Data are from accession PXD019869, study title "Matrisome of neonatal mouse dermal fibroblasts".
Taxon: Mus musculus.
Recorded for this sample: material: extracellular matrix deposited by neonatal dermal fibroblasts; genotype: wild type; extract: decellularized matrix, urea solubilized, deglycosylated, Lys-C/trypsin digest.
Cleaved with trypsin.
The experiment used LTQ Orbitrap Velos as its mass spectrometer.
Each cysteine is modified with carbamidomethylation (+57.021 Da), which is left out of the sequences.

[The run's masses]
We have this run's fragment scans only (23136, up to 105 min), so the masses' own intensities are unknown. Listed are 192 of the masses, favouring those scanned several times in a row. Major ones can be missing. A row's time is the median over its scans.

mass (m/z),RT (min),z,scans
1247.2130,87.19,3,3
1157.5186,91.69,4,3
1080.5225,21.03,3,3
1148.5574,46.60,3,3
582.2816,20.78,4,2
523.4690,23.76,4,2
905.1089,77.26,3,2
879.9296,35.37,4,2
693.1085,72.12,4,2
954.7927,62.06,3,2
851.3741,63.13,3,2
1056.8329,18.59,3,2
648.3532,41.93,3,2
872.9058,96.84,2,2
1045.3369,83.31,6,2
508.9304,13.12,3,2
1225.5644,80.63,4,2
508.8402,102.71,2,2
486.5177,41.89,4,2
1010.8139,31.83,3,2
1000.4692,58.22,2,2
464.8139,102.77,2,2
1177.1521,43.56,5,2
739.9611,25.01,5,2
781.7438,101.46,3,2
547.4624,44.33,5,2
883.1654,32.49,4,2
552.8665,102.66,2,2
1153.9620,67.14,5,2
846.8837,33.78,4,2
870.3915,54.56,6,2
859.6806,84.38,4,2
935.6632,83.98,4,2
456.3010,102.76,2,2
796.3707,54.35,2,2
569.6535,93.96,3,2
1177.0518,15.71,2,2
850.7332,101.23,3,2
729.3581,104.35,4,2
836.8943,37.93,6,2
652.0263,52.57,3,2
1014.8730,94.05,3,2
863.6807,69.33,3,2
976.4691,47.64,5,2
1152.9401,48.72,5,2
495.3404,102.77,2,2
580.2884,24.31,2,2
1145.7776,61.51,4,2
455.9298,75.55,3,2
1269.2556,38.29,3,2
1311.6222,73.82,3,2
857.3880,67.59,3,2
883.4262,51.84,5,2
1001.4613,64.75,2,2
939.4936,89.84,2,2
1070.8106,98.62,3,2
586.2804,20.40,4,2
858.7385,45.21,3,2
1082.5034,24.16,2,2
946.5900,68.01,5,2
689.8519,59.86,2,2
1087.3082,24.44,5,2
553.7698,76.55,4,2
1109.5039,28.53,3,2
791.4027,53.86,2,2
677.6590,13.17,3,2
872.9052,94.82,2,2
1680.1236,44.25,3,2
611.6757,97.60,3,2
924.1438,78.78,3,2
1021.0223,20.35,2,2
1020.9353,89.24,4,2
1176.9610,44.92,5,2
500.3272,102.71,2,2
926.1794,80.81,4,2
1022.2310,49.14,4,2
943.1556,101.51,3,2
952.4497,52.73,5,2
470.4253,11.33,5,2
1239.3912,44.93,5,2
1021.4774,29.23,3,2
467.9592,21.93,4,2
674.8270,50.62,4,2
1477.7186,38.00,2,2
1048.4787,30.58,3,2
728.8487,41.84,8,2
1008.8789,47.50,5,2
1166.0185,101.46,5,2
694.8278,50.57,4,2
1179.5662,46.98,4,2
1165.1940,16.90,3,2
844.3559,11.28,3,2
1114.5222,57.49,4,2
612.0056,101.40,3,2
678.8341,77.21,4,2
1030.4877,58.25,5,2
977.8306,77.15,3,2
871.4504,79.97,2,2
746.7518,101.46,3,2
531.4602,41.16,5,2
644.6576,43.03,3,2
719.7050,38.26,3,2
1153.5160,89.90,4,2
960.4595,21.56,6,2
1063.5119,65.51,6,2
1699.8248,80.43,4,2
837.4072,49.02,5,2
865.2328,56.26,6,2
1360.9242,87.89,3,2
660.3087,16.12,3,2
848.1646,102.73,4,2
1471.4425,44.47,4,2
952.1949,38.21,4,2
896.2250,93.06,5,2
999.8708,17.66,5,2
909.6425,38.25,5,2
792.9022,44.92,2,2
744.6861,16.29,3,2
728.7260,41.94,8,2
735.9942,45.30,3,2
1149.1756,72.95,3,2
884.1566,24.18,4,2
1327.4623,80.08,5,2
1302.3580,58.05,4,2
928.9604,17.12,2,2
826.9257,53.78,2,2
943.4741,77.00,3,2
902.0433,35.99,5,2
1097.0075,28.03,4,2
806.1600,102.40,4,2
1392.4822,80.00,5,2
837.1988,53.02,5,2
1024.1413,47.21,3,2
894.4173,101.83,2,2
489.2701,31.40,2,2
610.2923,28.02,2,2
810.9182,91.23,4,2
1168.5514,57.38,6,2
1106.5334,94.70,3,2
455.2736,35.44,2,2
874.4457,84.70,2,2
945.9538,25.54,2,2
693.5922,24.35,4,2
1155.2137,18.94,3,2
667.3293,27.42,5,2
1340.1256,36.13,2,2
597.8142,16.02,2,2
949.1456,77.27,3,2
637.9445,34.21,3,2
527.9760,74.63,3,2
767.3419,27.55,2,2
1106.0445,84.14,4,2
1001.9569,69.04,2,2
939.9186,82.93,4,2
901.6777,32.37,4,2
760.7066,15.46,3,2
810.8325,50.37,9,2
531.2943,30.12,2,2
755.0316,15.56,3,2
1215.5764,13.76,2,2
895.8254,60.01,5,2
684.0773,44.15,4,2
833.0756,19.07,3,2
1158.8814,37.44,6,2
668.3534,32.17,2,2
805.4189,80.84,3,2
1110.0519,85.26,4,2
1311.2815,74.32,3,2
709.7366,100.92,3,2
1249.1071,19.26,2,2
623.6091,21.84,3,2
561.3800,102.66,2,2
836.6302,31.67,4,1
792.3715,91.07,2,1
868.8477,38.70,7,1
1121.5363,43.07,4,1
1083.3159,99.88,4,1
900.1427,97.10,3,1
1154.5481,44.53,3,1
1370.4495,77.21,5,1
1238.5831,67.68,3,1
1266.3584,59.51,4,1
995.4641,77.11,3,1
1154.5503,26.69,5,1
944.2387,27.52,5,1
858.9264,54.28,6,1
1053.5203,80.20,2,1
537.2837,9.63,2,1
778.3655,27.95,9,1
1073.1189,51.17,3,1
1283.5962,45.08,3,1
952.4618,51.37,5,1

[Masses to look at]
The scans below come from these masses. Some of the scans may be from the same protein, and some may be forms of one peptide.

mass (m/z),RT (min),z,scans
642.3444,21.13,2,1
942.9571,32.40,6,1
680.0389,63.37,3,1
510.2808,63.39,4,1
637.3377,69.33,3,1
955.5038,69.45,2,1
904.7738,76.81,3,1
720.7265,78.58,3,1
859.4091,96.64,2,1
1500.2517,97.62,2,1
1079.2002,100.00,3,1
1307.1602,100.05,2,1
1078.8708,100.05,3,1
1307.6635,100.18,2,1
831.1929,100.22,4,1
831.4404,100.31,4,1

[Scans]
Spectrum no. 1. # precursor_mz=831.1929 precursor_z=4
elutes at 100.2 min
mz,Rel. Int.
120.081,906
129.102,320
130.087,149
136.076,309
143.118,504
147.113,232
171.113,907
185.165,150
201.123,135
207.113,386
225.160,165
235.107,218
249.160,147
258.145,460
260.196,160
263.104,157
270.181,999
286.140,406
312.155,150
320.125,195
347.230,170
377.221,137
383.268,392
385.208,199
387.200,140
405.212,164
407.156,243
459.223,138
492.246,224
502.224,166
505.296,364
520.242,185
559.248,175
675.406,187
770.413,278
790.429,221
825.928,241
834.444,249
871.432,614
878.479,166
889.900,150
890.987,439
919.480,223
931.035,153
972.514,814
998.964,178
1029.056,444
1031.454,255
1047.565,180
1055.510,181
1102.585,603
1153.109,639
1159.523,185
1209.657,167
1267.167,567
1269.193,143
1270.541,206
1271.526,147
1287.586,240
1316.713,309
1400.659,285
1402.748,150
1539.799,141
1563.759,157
Shortlist:
#1 LGSFDGLVN(deam)LTFIYLQHNQLKEDAVSASLK, 0.60
#2 LGSFDGLVNLTFIYLQHNQLKEDAVSASLK as its M+1 isotope, 0.30
The 1 Da shift has two readings: isotope or deamidation.
Ion assignments (best match): imm F (120.081) | y1-H2O (129.102) | y1-NH3 (130.087) | imm Y (136.076) | a2 (143.118) | y1 (147.113) | b2 (171.113) | y4-NH3++ (201.123) | int SF-CO (207.113) | int SF (235.107) | b3 (258.145) | y2 (260.196) | int FD (263.104) | int GLV (270.181) | int DGL (286.140) | int FDG (320.125) | y3 (347.230) | a4 (377.221) | int DGLV (385.208) | b4-H2O (387.200) | b4 (405.212) | int GSFD (407.156) | a5 (492.246) | b5-H2O (502.224) | y5 (505.296) | b5 (520.242) | b6-H2O (559.248) | y7 (675.406) | y14++ (770.413) | y8 (790.429) | y15-NH3++ (825.928) | y15++ (834.444) | y16++ (890.987) | y9 (919.480) | y17++ (972.514) | y18++ (1029.056) | y10 (1047.565) | y19++ (1102.585) | y20++ (1153.109) | y21++ (1209.657) | y22++ (1267.167) | y23++ (1316.713) | y13 (1402.748) | y14 (1539.799)

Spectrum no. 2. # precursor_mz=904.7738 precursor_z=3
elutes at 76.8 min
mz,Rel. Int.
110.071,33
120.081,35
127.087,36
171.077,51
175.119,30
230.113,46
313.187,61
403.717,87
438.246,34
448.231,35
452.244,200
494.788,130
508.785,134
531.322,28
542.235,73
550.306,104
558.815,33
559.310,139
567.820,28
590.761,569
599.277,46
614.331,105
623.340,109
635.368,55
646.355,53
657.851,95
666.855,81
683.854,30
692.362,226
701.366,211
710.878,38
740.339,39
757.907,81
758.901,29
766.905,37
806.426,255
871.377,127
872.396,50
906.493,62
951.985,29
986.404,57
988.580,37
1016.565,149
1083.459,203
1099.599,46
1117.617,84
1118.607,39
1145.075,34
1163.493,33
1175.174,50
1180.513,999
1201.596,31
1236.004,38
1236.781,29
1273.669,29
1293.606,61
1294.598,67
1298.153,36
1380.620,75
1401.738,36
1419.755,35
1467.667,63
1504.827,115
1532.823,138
Shortlist:
#1 HLRLDGNPLTQSSLPPDMYECLR, 0.99
Ion assignments: imm H (110.071) | y1 (175.119) | int TQ (230.113) | b7++ (403.717) | y3 (448.231) | b8++ (452.244) | b9++ (508.785) | y8++ (542.235) | b10-H2O++ (550.306) | b10++ (559.310) | y9++ (590.761) | b11-H2O++ (614.331) | b11++ (623.340) | b5 (635.368) | b12-H2O++ (657.851) | b12++ (666.855) | b13-H2O++ (701.366) | y5 (740.339) | b14-H2O++ (757.907) | b14++ (766.905) | b7 (806.426) | y6 (871.377) | y7 (986.404) | b9 (1016.565) | y8 (1083.459) | b10-H2O (1099.599) | b10 (1117.617) | y9-NH3 (1163.493) | y9 (1180.513) | y10 (1293.606) | y10 isotope (1294.598) | y11 (1380.620) | b13-H2O (1401.738) | y12 (1467.667) | a14 (1504.827) | b14 (1532.823)

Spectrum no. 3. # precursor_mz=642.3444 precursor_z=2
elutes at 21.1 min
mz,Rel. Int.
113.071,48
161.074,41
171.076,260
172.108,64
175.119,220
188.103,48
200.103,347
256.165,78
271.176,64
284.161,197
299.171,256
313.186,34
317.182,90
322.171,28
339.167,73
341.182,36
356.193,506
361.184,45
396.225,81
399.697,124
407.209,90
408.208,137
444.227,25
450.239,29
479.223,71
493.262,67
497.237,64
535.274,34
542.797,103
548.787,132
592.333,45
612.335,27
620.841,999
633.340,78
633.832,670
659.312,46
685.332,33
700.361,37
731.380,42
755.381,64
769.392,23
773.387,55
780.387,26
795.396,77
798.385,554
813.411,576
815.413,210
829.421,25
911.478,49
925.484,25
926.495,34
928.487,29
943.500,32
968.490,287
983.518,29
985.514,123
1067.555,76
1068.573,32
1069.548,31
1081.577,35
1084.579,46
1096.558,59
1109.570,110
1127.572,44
Shortlist:
#1 NIAGLNPKDWR, 0.80
#2 anything else, 0.20
Ion assignments: y1 (175.119) | a3 (271.176) | b3 (299.171) | b4-NH3 (339.167) | int PKD (341.182) | b4 (356.193) | b8-NH3++ (396.225) | y6-NH3++ (399.697) | y6++ (408.208) | y8++ (493.262) | prec-H2O++ (633.340) | prec-NH3++ (633.832) | y6-NH3 (798.385) | y6 (815.413) | y7-NH3 (911.478) | y7 (928.487) | y8-NH3 (968.490) | y8 (985.514) | a10 (1081.577) | b10 (1109.570)

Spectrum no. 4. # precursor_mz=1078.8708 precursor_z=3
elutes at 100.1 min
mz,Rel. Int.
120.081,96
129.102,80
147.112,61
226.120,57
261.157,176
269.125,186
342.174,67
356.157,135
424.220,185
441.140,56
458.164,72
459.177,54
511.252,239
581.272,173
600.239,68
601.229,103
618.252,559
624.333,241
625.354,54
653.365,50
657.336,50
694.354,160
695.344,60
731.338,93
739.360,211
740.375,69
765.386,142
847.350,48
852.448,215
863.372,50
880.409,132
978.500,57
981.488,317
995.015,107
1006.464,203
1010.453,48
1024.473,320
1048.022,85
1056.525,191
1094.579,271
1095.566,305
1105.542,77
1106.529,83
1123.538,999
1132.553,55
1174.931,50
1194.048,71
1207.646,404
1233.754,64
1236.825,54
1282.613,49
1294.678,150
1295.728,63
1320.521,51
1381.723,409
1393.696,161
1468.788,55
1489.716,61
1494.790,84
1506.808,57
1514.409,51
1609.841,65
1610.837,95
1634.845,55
Shortlist:
#1 LSHNELADSGVPGNSFN(deam)ISSLLELDLSYNK, 0.65
#2 LSHNELADSGVPGN(deam)SFNISSLLELDLSYNK, 0.15
#3 LSHNELADSGVPGNSFNISSLLELDLSYNK as its M+1 isotope, 0.10
The 1 Da shift has two readings: isotope or deamidation.
Ion assignments (best match): imm F (120.081) | y1-H2O (129.102) | y1 (147.112) | y2 (261.157) | int PGN (269.125) | int PGNS (356.157) | y3 (424.220) | y4 (511.252) | b5 (581.272) | int PGNSFN(deam) (618.252) | y5 (624.333) | b6 (694.354) | b15-NH3++ (731.338) | y6 (739.360) | b7 (765.386) | y7 (852.448) | b8 (880.409) | y8 (981.488) | b10-H2O (1006.464) | b10 (1024.473) | y19-NH3++ (1048.022) | y19++ (1056.525) | y9 (1094.579) | b11-H2O (1105.542) | b11-NH3 (1106.529) | b11 (1123.538) | y10 (1207.646) | y11 (1294.678) | y12 (1381.723) | y13 (1494.790) | y14 (1609.841) | y14 isotope (1610.837)

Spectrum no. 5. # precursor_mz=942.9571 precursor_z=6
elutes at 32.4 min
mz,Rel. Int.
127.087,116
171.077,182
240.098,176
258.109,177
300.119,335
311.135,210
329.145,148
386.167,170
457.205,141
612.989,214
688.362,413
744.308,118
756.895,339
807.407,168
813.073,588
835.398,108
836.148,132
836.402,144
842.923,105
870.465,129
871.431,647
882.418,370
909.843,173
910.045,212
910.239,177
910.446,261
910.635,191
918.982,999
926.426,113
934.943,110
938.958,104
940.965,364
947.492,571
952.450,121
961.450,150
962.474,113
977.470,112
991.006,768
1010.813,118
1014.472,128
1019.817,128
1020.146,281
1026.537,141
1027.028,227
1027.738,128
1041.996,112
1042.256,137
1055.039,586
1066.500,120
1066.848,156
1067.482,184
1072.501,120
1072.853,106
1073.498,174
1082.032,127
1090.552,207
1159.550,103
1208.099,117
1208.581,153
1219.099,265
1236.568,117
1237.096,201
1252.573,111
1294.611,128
Shortlist: unassigned

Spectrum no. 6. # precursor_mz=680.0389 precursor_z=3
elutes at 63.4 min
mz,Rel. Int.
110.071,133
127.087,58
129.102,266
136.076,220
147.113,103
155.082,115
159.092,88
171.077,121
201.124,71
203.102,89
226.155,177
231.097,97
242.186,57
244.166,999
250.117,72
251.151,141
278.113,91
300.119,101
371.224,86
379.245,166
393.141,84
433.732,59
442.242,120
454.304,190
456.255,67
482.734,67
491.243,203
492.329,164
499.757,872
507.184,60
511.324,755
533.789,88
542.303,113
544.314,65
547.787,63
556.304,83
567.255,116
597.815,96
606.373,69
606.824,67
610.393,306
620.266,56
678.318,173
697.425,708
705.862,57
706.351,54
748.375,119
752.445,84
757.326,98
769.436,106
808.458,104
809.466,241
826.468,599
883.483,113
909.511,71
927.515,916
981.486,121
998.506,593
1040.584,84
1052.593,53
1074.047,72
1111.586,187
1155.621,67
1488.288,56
Shortlist:
#1 KLHINYNN(deam)LTESVGPLPK, 0.99
Ion assignments: imm H (110.071) | int GP-CO (127.087) | y1-H2O (129.102) | imm Y (136.076) | y1 (147.113) | int GP (155.082) | int TE-CO (203.102) | y2-H2O (226.155) | int TE (231.097) | b2 (242.186) | y2 (244.166) | int NY-CO (250.117) | int LH (251.151) | int NY (278.113) | b3 (379.245) | int YNN(deam) (393.141) | b7-NH3++ (433.732) | b7++ (442.242) | y4 (454.304) | b8-NH3++ (491.243) | b4 (492.329) | b8++ (499.757) | int NYNN(deam) (507.184) | y5 (511.324) | b9-NH3++ (547.787) | b9++ (556.304) | b10-H2O++ (597.815) | b5 (606.373) | b10++ (606.824) | y6 (610.393) | y7 (697.425) | b12-NH3++ (706.351) | b6 (769.436) | y8-H2O (808.458) | y8 (826.468) | b7 (883.483) | y9-H2O (909.511) | y9 (927.515) | b8-NH3 (981.486) | b8 (998.506) | b9 (1111.586) | y11 (1155.621)

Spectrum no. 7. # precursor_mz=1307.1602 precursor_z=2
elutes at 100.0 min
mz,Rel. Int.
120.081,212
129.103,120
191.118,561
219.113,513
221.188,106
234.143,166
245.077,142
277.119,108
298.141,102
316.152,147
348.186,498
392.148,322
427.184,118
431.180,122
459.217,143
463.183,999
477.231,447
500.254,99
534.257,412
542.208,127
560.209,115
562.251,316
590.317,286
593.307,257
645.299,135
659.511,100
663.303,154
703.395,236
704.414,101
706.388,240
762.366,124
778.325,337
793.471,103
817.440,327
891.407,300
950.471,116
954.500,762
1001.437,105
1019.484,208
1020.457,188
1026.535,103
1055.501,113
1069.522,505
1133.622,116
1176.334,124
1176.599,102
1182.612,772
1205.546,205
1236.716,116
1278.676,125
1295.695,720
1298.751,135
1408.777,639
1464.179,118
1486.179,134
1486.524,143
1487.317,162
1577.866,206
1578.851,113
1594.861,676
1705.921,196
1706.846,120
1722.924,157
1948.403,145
Shortlist:
#1 AFEN(deam)VTDLQWLILDHNLLENSK, 0.98
Ion assignments: imm F (120.081) | y1-H2O (129.103) | a2 (191.118) | b2 (219.113) | y2 (234.143) | int EN(deam) (245.077) | int FE (277.119) | int N(deam)VT-H2O (298.141) | int N(deam)VT (316.152) | y3 (348.186) | int FEN(deam) (392.148) | int N(deam)VTD (431.180) | y4-H2O (459.217) | b4 (463.183) | y4 (477.231) | a5 (534.257) | b5 (562.251) | y5 (590.317) | b6 (663.303) | y6 (703.395) | b7 (778.325) | y7 (817.440) | b8 (891.407) | y8 (954.500) | y17++ (1026.535) | y9 (1069.522) | y10 (1182.612) | b10 (1205.546) | y11-NH3 (1278.676) | y11 (1295.695) | y12 (1408.777) | y13 (1594.861) | y14 (1722.924)

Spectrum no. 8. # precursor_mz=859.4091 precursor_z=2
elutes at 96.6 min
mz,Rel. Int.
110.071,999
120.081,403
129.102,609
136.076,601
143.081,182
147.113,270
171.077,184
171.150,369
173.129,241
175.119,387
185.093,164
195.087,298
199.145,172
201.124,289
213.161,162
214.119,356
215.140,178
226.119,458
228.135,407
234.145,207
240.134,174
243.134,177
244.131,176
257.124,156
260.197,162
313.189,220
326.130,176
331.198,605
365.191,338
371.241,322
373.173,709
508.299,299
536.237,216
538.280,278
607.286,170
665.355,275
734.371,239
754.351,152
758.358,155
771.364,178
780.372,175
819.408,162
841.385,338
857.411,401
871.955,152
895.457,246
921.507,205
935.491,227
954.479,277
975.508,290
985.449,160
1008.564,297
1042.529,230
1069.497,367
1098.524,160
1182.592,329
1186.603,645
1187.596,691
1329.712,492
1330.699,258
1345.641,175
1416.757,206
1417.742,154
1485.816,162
Shortlist:
#1 (carb)-SLEYLDLSFNQMSK, 0.90
Ion assignments: imm F (120.081) | y1-H2O (129.102) | imm Y (136.076) | y1 (147.113) | b2-H2O (226.119) | y2 (234.145) | b2 (244.131) | y3 (365.191) | b3 (373.173) | b4 (536.237) | y5 (607.286) | y6 (754.351) | y7 (841.385) | y8 (954.479) | y9 (1069.497) | y10 (1182.592) | y11 (1345.641)

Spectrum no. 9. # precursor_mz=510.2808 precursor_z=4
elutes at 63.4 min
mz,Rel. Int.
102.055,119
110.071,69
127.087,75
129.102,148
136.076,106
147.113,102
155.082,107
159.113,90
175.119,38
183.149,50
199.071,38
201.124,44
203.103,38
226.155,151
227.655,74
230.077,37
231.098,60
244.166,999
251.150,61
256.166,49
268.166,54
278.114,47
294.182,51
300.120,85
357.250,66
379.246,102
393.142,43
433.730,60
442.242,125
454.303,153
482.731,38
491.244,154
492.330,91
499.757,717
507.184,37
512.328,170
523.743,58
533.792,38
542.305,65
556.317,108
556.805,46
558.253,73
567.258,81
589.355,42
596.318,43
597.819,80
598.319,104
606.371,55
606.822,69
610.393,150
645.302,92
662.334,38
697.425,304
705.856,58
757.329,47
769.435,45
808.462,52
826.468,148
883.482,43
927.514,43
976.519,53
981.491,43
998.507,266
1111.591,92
Same neutral mass as scan 6, in a different charge state and at about the same time. Shared peaks include scan 6's b10++, y1, y2, y4, y6, y7, y8 and y9.
Shortlist:
#1 KLHINYNN(deam)LTESVGPLPK, 0.98
Ion assignments: imm E (102.055) | imm H (110.071) | b3+++ (127.087) | y1-H2O (129.102) | imm Y (136.076) | y1 (147.113) | int GP (155.082) | int TE-CO (203.103) | y2-H2O (226.155) | y4++ (227.655) | int NN(deam) (230.077) | int TE (231.098) | y2 (244.166) | int LH (251.150) | y5++ (256.166) | int GPL (268.166) | int NY (278.114) | y3 (357.250) | b3 (379.246) | int YNN(deam) (393.142) | b7-NH3++ (433.730) | b7++ (442.242) | y4 (454.303) | b8-NH3++ (491.244) | b4 (492.330) | b8++ (499.757) | int NYNN(deam) (507.184) | b10-H2O++ (597.819) | b10-H2O++ isotope (598.319) | b5 (606.371) | b10++ (606.822) | y6 (610.393) | b11-H2O++ (662.334) | y7 (697.425) | b12-H2O++ (705.856) | b6 (769.435) | y8-H2O (808.462) | y8 (826.468) | b7 (883.482) | y9 (927.514) | b8 (998.507) | b9 (1111.591)

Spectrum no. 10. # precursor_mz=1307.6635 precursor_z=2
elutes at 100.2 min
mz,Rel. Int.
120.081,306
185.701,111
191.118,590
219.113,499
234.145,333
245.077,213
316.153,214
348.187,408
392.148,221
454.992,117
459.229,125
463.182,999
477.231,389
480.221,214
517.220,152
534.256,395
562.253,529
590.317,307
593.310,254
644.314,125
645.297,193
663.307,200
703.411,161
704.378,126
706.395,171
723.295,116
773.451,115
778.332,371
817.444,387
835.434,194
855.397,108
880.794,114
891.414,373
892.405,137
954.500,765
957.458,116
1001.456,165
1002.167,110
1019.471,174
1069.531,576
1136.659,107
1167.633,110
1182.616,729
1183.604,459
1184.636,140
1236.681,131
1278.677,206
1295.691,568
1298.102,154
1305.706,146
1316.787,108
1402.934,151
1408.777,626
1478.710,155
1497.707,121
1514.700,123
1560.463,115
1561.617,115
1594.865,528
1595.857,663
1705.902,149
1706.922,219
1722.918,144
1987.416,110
Shortlist:
#1 AFEN(deam)VTDLQWLILDHNLLENSK as its M+1 isotope, 0.90
Ion assignments: imm F (120.081) | a2 (191.118) | b2 (219.113) | y2 (234.145) | int EN(deam) (245.077) | int N(deam)VT (316.153) | y3 (348.187) | int FEN(deam) (392.148) | b4 (463.182) | y4 (477.231) | int LDHN (480.221) | a5 (534.256) | b5 (562.253) | y5 (590.317) | b6-H2O (645.297) | b6 (663.307) | y6 (703.411) | b7 (778.332) | y7 (817.444) | b8 (891.414) | y8 (954.500) | b9-H2O (1001.456) | b9 (1019.471) | y9 (1069.531) | y10 (1182.616) | y11-NH3 (1278.677) | y11 (1295.691) | y12 (1408.777) | y13 (1594.865) | y13 isotope (1595.857) | y14-NH3 (1705.902) | y14 (1722.918)

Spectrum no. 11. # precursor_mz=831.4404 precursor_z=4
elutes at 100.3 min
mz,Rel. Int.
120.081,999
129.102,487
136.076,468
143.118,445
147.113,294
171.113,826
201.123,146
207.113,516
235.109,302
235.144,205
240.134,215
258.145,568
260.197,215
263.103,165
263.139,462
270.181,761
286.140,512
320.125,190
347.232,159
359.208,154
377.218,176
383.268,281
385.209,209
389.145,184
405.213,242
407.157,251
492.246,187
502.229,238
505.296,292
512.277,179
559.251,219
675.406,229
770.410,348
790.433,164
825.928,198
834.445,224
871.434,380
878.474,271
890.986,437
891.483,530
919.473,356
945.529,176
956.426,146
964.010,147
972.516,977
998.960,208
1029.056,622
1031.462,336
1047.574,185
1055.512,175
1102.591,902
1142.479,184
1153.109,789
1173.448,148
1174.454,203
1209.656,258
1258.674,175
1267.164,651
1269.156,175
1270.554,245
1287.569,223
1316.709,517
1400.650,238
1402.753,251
Shortlist:
#1 LGSFDGLVN(deam)LTFIYLQHNQLKEDAVSASLK as its M+1 isotope, 0.85
#2 anything else, 0.15
Ion assignments: imm F (120.081) | y1-H2O (129.102) | imm Y (136.076) | a2 (143.118) | y1 (147.113) | b2 (171.113) | y4-NH3++ (201.123) | int SF-CO (207.113) | int SF (235.109) | b3-H2O (240.134) | b3 (258.145) | y2 (260.197) | int FD (263.103) | int GLV (270.181) | int DGL (286.140) | int FDG (320.125) | y3 (347.232) | a4 (377.218) | int DGLV (385.209) | b4 (405.213) | int GSFD (407.157) | b5-H2O (502.229) | y5 (505.296) | b6-H2O (559.251) | y7 (675.406) | y14++ (770.410) | y8 (790.433) | y15-NH3++ (825.928) | y15++ (834.445) | y16++ (890.986) | y16++ isotope (891.483) | y9 (919.473) | y17-NH3++ (964.010) | y17++ (972.516) | y18++ (1029.056) | y10 (1047.574) | y19++ (1102.591) | y20++ (1153.109) | y21++ (1209.656) | y22++ (1267.164) | y23++ (1316.709) | y13 (1402.753)

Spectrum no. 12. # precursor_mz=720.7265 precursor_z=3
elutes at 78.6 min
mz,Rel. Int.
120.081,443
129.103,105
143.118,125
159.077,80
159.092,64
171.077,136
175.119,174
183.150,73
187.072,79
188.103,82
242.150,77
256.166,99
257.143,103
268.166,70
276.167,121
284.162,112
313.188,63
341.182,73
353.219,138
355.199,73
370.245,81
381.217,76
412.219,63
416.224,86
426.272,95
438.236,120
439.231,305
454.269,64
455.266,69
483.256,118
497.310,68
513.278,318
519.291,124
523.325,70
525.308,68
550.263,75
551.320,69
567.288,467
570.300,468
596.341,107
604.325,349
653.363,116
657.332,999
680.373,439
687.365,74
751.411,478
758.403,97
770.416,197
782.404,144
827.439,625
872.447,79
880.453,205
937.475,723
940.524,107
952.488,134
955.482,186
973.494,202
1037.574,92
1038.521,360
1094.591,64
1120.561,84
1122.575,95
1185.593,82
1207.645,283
Shortlist:
#1 LGPVSPAPSQPNSQIRQNIR as its M+1 isotope, 0.40
#2 anything else, 0.60
Ion assignments: a2 (143.118) | y1 (175.119) | y4-NH3++ (257.143) | b3 (268.166) | a5 (426.272) | b5 (454.269) | y4-NH3 (513.278) | a6 (523.325) | b6 (551.320) | y10-H2O++ (604.325) | y10-H2O (1207.645)

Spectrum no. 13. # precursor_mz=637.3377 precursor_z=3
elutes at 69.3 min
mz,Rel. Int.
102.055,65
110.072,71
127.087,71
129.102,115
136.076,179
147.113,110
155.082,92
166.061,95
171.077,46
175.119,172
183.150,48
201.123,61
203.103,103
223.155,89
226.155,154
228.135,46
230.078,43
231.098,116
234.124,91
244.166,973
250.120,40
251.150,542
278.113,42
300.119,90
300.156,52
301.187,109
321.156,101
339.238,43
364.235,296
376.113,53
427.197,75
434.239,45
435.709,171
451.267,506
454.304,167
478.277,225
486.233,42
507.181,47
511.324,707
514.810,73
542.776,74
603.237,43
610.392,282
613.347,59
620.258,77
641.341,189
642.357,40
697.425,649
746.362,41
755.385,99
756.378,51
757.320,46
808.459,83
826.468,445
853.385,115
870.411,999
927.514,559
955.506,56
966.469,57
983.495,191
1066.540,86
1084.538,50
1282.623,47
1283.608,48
Against scan 9, the neutral mass is about 128.10 Da lighter. Recurring here: scan 9's y1, y2, y4, y6, y7, y8 and y9. Moved by the same mass: that scan's b3 to 251.150 (b2 here), b4 to 364.235 (b3 here), b5 to 478.277 (b4 here), b6 to 641.341 (b5 here), b7 to 755.385 (b6 here).
Shortlist:
#1 LHINYNN(deam)LTESVGPLPK, 0.75
#2 LHINYN(deam)NLTESVGPLPK, 0.20
The doubt is over which residue is modified.
Ion assignments (best match): imm E (102.055) | imm H (110.072) | int GP-CO (127.087) | y1-H2O (129.102) | imm Y (136.076) | y1 (147.113) | int GP (155.082) | int TE-CO (203.103) | a2 (223.155) | y2-H2O (226.155) | int IN (228.135) | int NN(deam) (230.078) | int TE (231.098) | y2 (244.166) | int NY-CO (250.120) | b2 (251.150) | int NY (278.113) | y3-H2O (339.238) | b3 (364.235) | b7-NH3++ (427.197) | b7++ (435.709) | y4 (454.304) | b4 (478.277) | int NYNN(deam) (507.181) | y5 (511.324) | b9++ (542.776) | y6 (610.392) | a5 (613.347) | b5 (641.341) | y7 (697.425) | b6 (755.385) | y8-H2O (808.459) | y8 (826.468) | b7-NH3 (853.385) | b7 (870.411) | y9 (927.514) | prec++ (955.506) | b8-NH3 (966.469) | b8 (983.495) | b9-H2O (1066.540) | b9 (1084.538)

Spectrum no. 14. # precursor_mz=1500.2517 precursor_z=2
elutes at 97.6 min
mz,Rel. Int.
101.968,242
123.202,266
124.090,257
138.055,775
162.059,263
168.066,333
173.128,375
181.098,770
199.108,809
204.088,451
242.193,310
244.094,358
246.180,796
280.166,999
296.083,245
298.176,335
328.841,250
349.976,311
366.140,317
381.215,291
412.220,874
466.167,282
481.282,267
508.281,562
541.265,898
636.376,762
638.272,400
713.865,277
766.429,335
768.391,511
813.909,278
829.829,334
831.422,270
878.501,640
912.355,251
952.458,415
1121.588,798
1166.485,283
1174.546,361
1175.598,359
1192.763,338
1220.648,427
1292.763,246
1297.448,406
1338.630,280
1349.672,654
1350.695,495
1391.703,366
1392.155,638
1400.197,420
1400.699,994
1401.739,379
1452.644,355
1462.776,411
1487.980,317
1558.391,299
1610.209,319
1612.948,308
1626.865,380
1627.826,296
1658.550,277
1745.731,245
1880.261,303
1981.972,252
Shortlist:
#1 SIPTVNENLENYYLEVNELEKFDVK, 0.90
Ion assignments: a2 (173.128) | y2 (246.180) | b3-H2O (280.166) | b3 (298.176) | b4-H2O (381.215) | int PTVN (412.220) | y4 (508.281) | int PTVNE (541.265) | y5 (636.376) | y7 (878.501) | y9 (1121.588) | y10 (1220.648) | y11 (1349.672) | y23-NH3++ (1391.703) | y23++ (1400.197) | y23++ isotope (1400.699) | y12 (1462.776)

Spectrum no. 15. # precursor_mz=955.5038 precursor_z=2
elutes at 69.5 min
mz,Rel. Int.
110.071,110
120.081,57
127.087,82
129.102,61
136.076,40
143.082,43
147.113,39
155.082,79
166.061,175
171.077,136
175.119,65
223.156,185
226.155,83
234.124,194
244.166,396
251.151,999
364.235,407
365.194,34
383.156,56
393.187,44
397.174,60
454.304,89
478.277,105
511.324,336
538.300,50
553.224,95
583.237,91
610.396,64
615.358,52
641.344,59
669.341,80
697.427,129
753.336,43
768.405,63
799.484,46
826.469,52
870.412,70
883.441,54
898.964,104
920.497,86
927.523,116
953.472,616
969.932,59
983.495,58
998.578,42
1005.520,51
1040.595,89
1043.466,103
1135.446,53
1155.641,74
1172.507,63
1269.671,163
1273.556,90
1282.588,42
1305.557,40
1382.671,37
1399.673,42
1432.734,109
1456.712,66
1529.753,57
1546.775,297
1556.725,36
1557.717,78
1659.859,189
Relative to scan 9, the neutral mass is about 128.10 Da lighter. Shared peaks include that scan's y1, y2, y4, y6, y7, y8 and y9. Shifted by that mass: that scan's b3 to 251.151 (b2 here), b4 to 364.235 (b3 here), b5 to 478.277 (b4 here), b6 to 641.344 (b5 here), b8 to 870.412 (b7 here).
Shortlist:
#1 LHINYNN(deam)LTESVGPLPK, 0.90
#2 LHINYN(deam)NLTESVGPLPK, 0.05
The doubt is over which residue is modified.
Ion assignments (best match): imm H (110.071) | int GP-CO (127.087) | y1-H2O (129.102) | imm Y (136.076) | y1 (147.113) | int GP (155.082) | a2 (223.156) | y2-H2O (226.155) | y2 (244.166) | b2 (251.151) | b3 (364.235) | int HIN (365.194) | y4 (454.304) | b4 (478.277) | y5 (511.324) | y6 (610.396) | b5 (641.344) | y7 (697.427) | y8 (826.469) | b7 (870.412) | y16++ (898.964) | y9 (927.523) | b8 (983.495) | y10 (1040.595) | y12 (1269.671) | b12-NH3 (1382.671) | y13 (1432.734) | b13 (1456.712) | y14-NH3 (1529.753) | y14 (1546.775) | y15 (1659.859)

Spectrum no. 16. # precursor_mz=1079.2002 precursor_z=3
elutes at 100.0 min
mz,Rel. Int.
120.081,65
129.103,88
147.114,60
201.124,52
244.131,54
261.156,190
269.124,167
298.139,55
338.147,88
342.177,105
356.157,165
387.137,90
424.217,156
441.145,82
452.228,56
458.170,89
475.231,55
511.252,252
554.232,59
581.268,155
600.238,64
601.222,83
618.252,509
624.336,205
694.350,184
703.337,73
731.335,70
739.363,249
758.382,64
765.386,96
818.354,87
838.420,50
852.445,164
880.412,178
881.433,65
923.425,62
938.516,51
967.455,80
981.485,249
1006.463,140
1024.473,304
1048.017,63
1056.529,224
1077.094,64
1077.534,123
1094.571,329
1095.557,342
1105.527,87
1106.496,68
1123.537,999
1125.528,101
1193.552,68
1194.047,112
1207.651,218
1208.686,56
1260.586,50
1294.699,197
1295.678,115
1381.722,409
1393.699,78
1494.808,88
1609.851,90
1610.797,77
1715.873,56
Shortlist:
#1 LSHNELADSGVPGNSFN(deam)ISSLLELDLSYNK as its M+1 isotope, 0.60
#2 LSHNELADSGVPGN(deam)SFNISSLLELDLSYNK as its M+1 isotope, 0.25
Ion assignments (best match): imm F (120.081) | y1-H2O (129.103) | y1 (147.114) | b2 (201.124) | y2-NH3 (244.131) | y2 (261.156) | int PGN (269.124) | int PGNS (356.157) | y3 (424.217) | b4 (452.228) | b9-H2O++ (475.231) | y4 (511.252) | b5 (581.268) | int PGNSFN(deam) (618.252) | y5 (624.336) | b6 (694.350) | b15-NH3++ (731.335) | y6 (739.363) | b7 (765.386) | y7 (852.445) | b8 (880.412) | b9 (967.455) | y8 (981.485) | b10-H2O (1006.463) | b10 (1024.473) | y19-NH3++ (1048.017) | y19++ (1056.529) | y9-NH3 (1077.534) | y9 (1094.571) | b11-H2O (1105.527) | b11-NH3 (1106.496) | b11 (1123.537) | y10 (1207.651) | b13-NH3 (1260.586) | y11 (1294.699) | y12 (1381.722) | y13 (1494.808) | y14 (1609.851)

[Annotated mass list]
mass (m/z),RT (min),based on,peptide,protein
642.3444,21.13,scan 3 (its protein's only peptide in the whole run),NIAGLNPKDWR (uncertain),"Oas1b, if the peptide is right (rests on one peptide)"
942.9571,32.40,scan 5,no label,-
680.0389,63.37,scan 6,KLHINYNN(deam)LTESVGPLPK,Lum
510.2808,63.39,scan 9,KLHINYNN(deam)LTESVGPLPK,Lum
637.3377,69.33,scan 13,LHINYNN(deam)LTESVGPLPK (site uncertain),Lum
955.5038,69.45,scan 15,LHINYNN(deam)LTESVGPLPK (site uncertain),Lum
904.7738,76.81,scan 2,HLRLDGNPLTQSSLPPDMYECLR,Lum
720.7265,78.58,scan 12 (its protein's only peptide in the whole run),LGPVSPAPSQPNSQIRQNIR as its M+1 isotope (only a guess),"Dido1, if the peptide is right (rests on one peptide)"
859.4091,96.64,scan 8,(carb)-SLEYLDLSFNQMSK,Lum
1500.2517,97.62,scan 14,SIPTVNENLENYYLEVNELEKFDVK,Lum
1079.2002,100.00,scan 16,LSHNELADSGVPGNSFN(deam)ISSLLELDLSYNK as its M+1 isotope (uncertain),Lum
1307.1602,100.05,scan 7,AFEN(deam)VTDLQWLILDHNLLENSK,Lum
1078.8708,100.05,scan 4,LSHNELADSGVPGNSFN(deam)ISSLLELDLSYNK (uncertain),Lum
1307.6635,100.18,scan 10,AFEN(deam)VTDLQWLILDHNLLENSK as its M+1 isotope,Lum
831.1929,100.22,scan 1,LGSFDGLVN(deam)LTFIYLQHNQLKEDAVSASLK (uncertain),Lum
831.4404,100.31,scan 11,LGSFDGLVN(deam)LTFIYLQHNQLKEDAVSASLK as its M+1 isotope,Lum

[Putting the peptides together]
- Scans 1, 2, 4, 6, 7, 8, 9, 10, 11, 13, 14, 15 and 16: 8 peptides of Lumican (Lum, P51885). These scans cover residues 85-106, 120-137, 152-181, 185-198, 236-265, 268-292 and 308-330 of its 338 residues.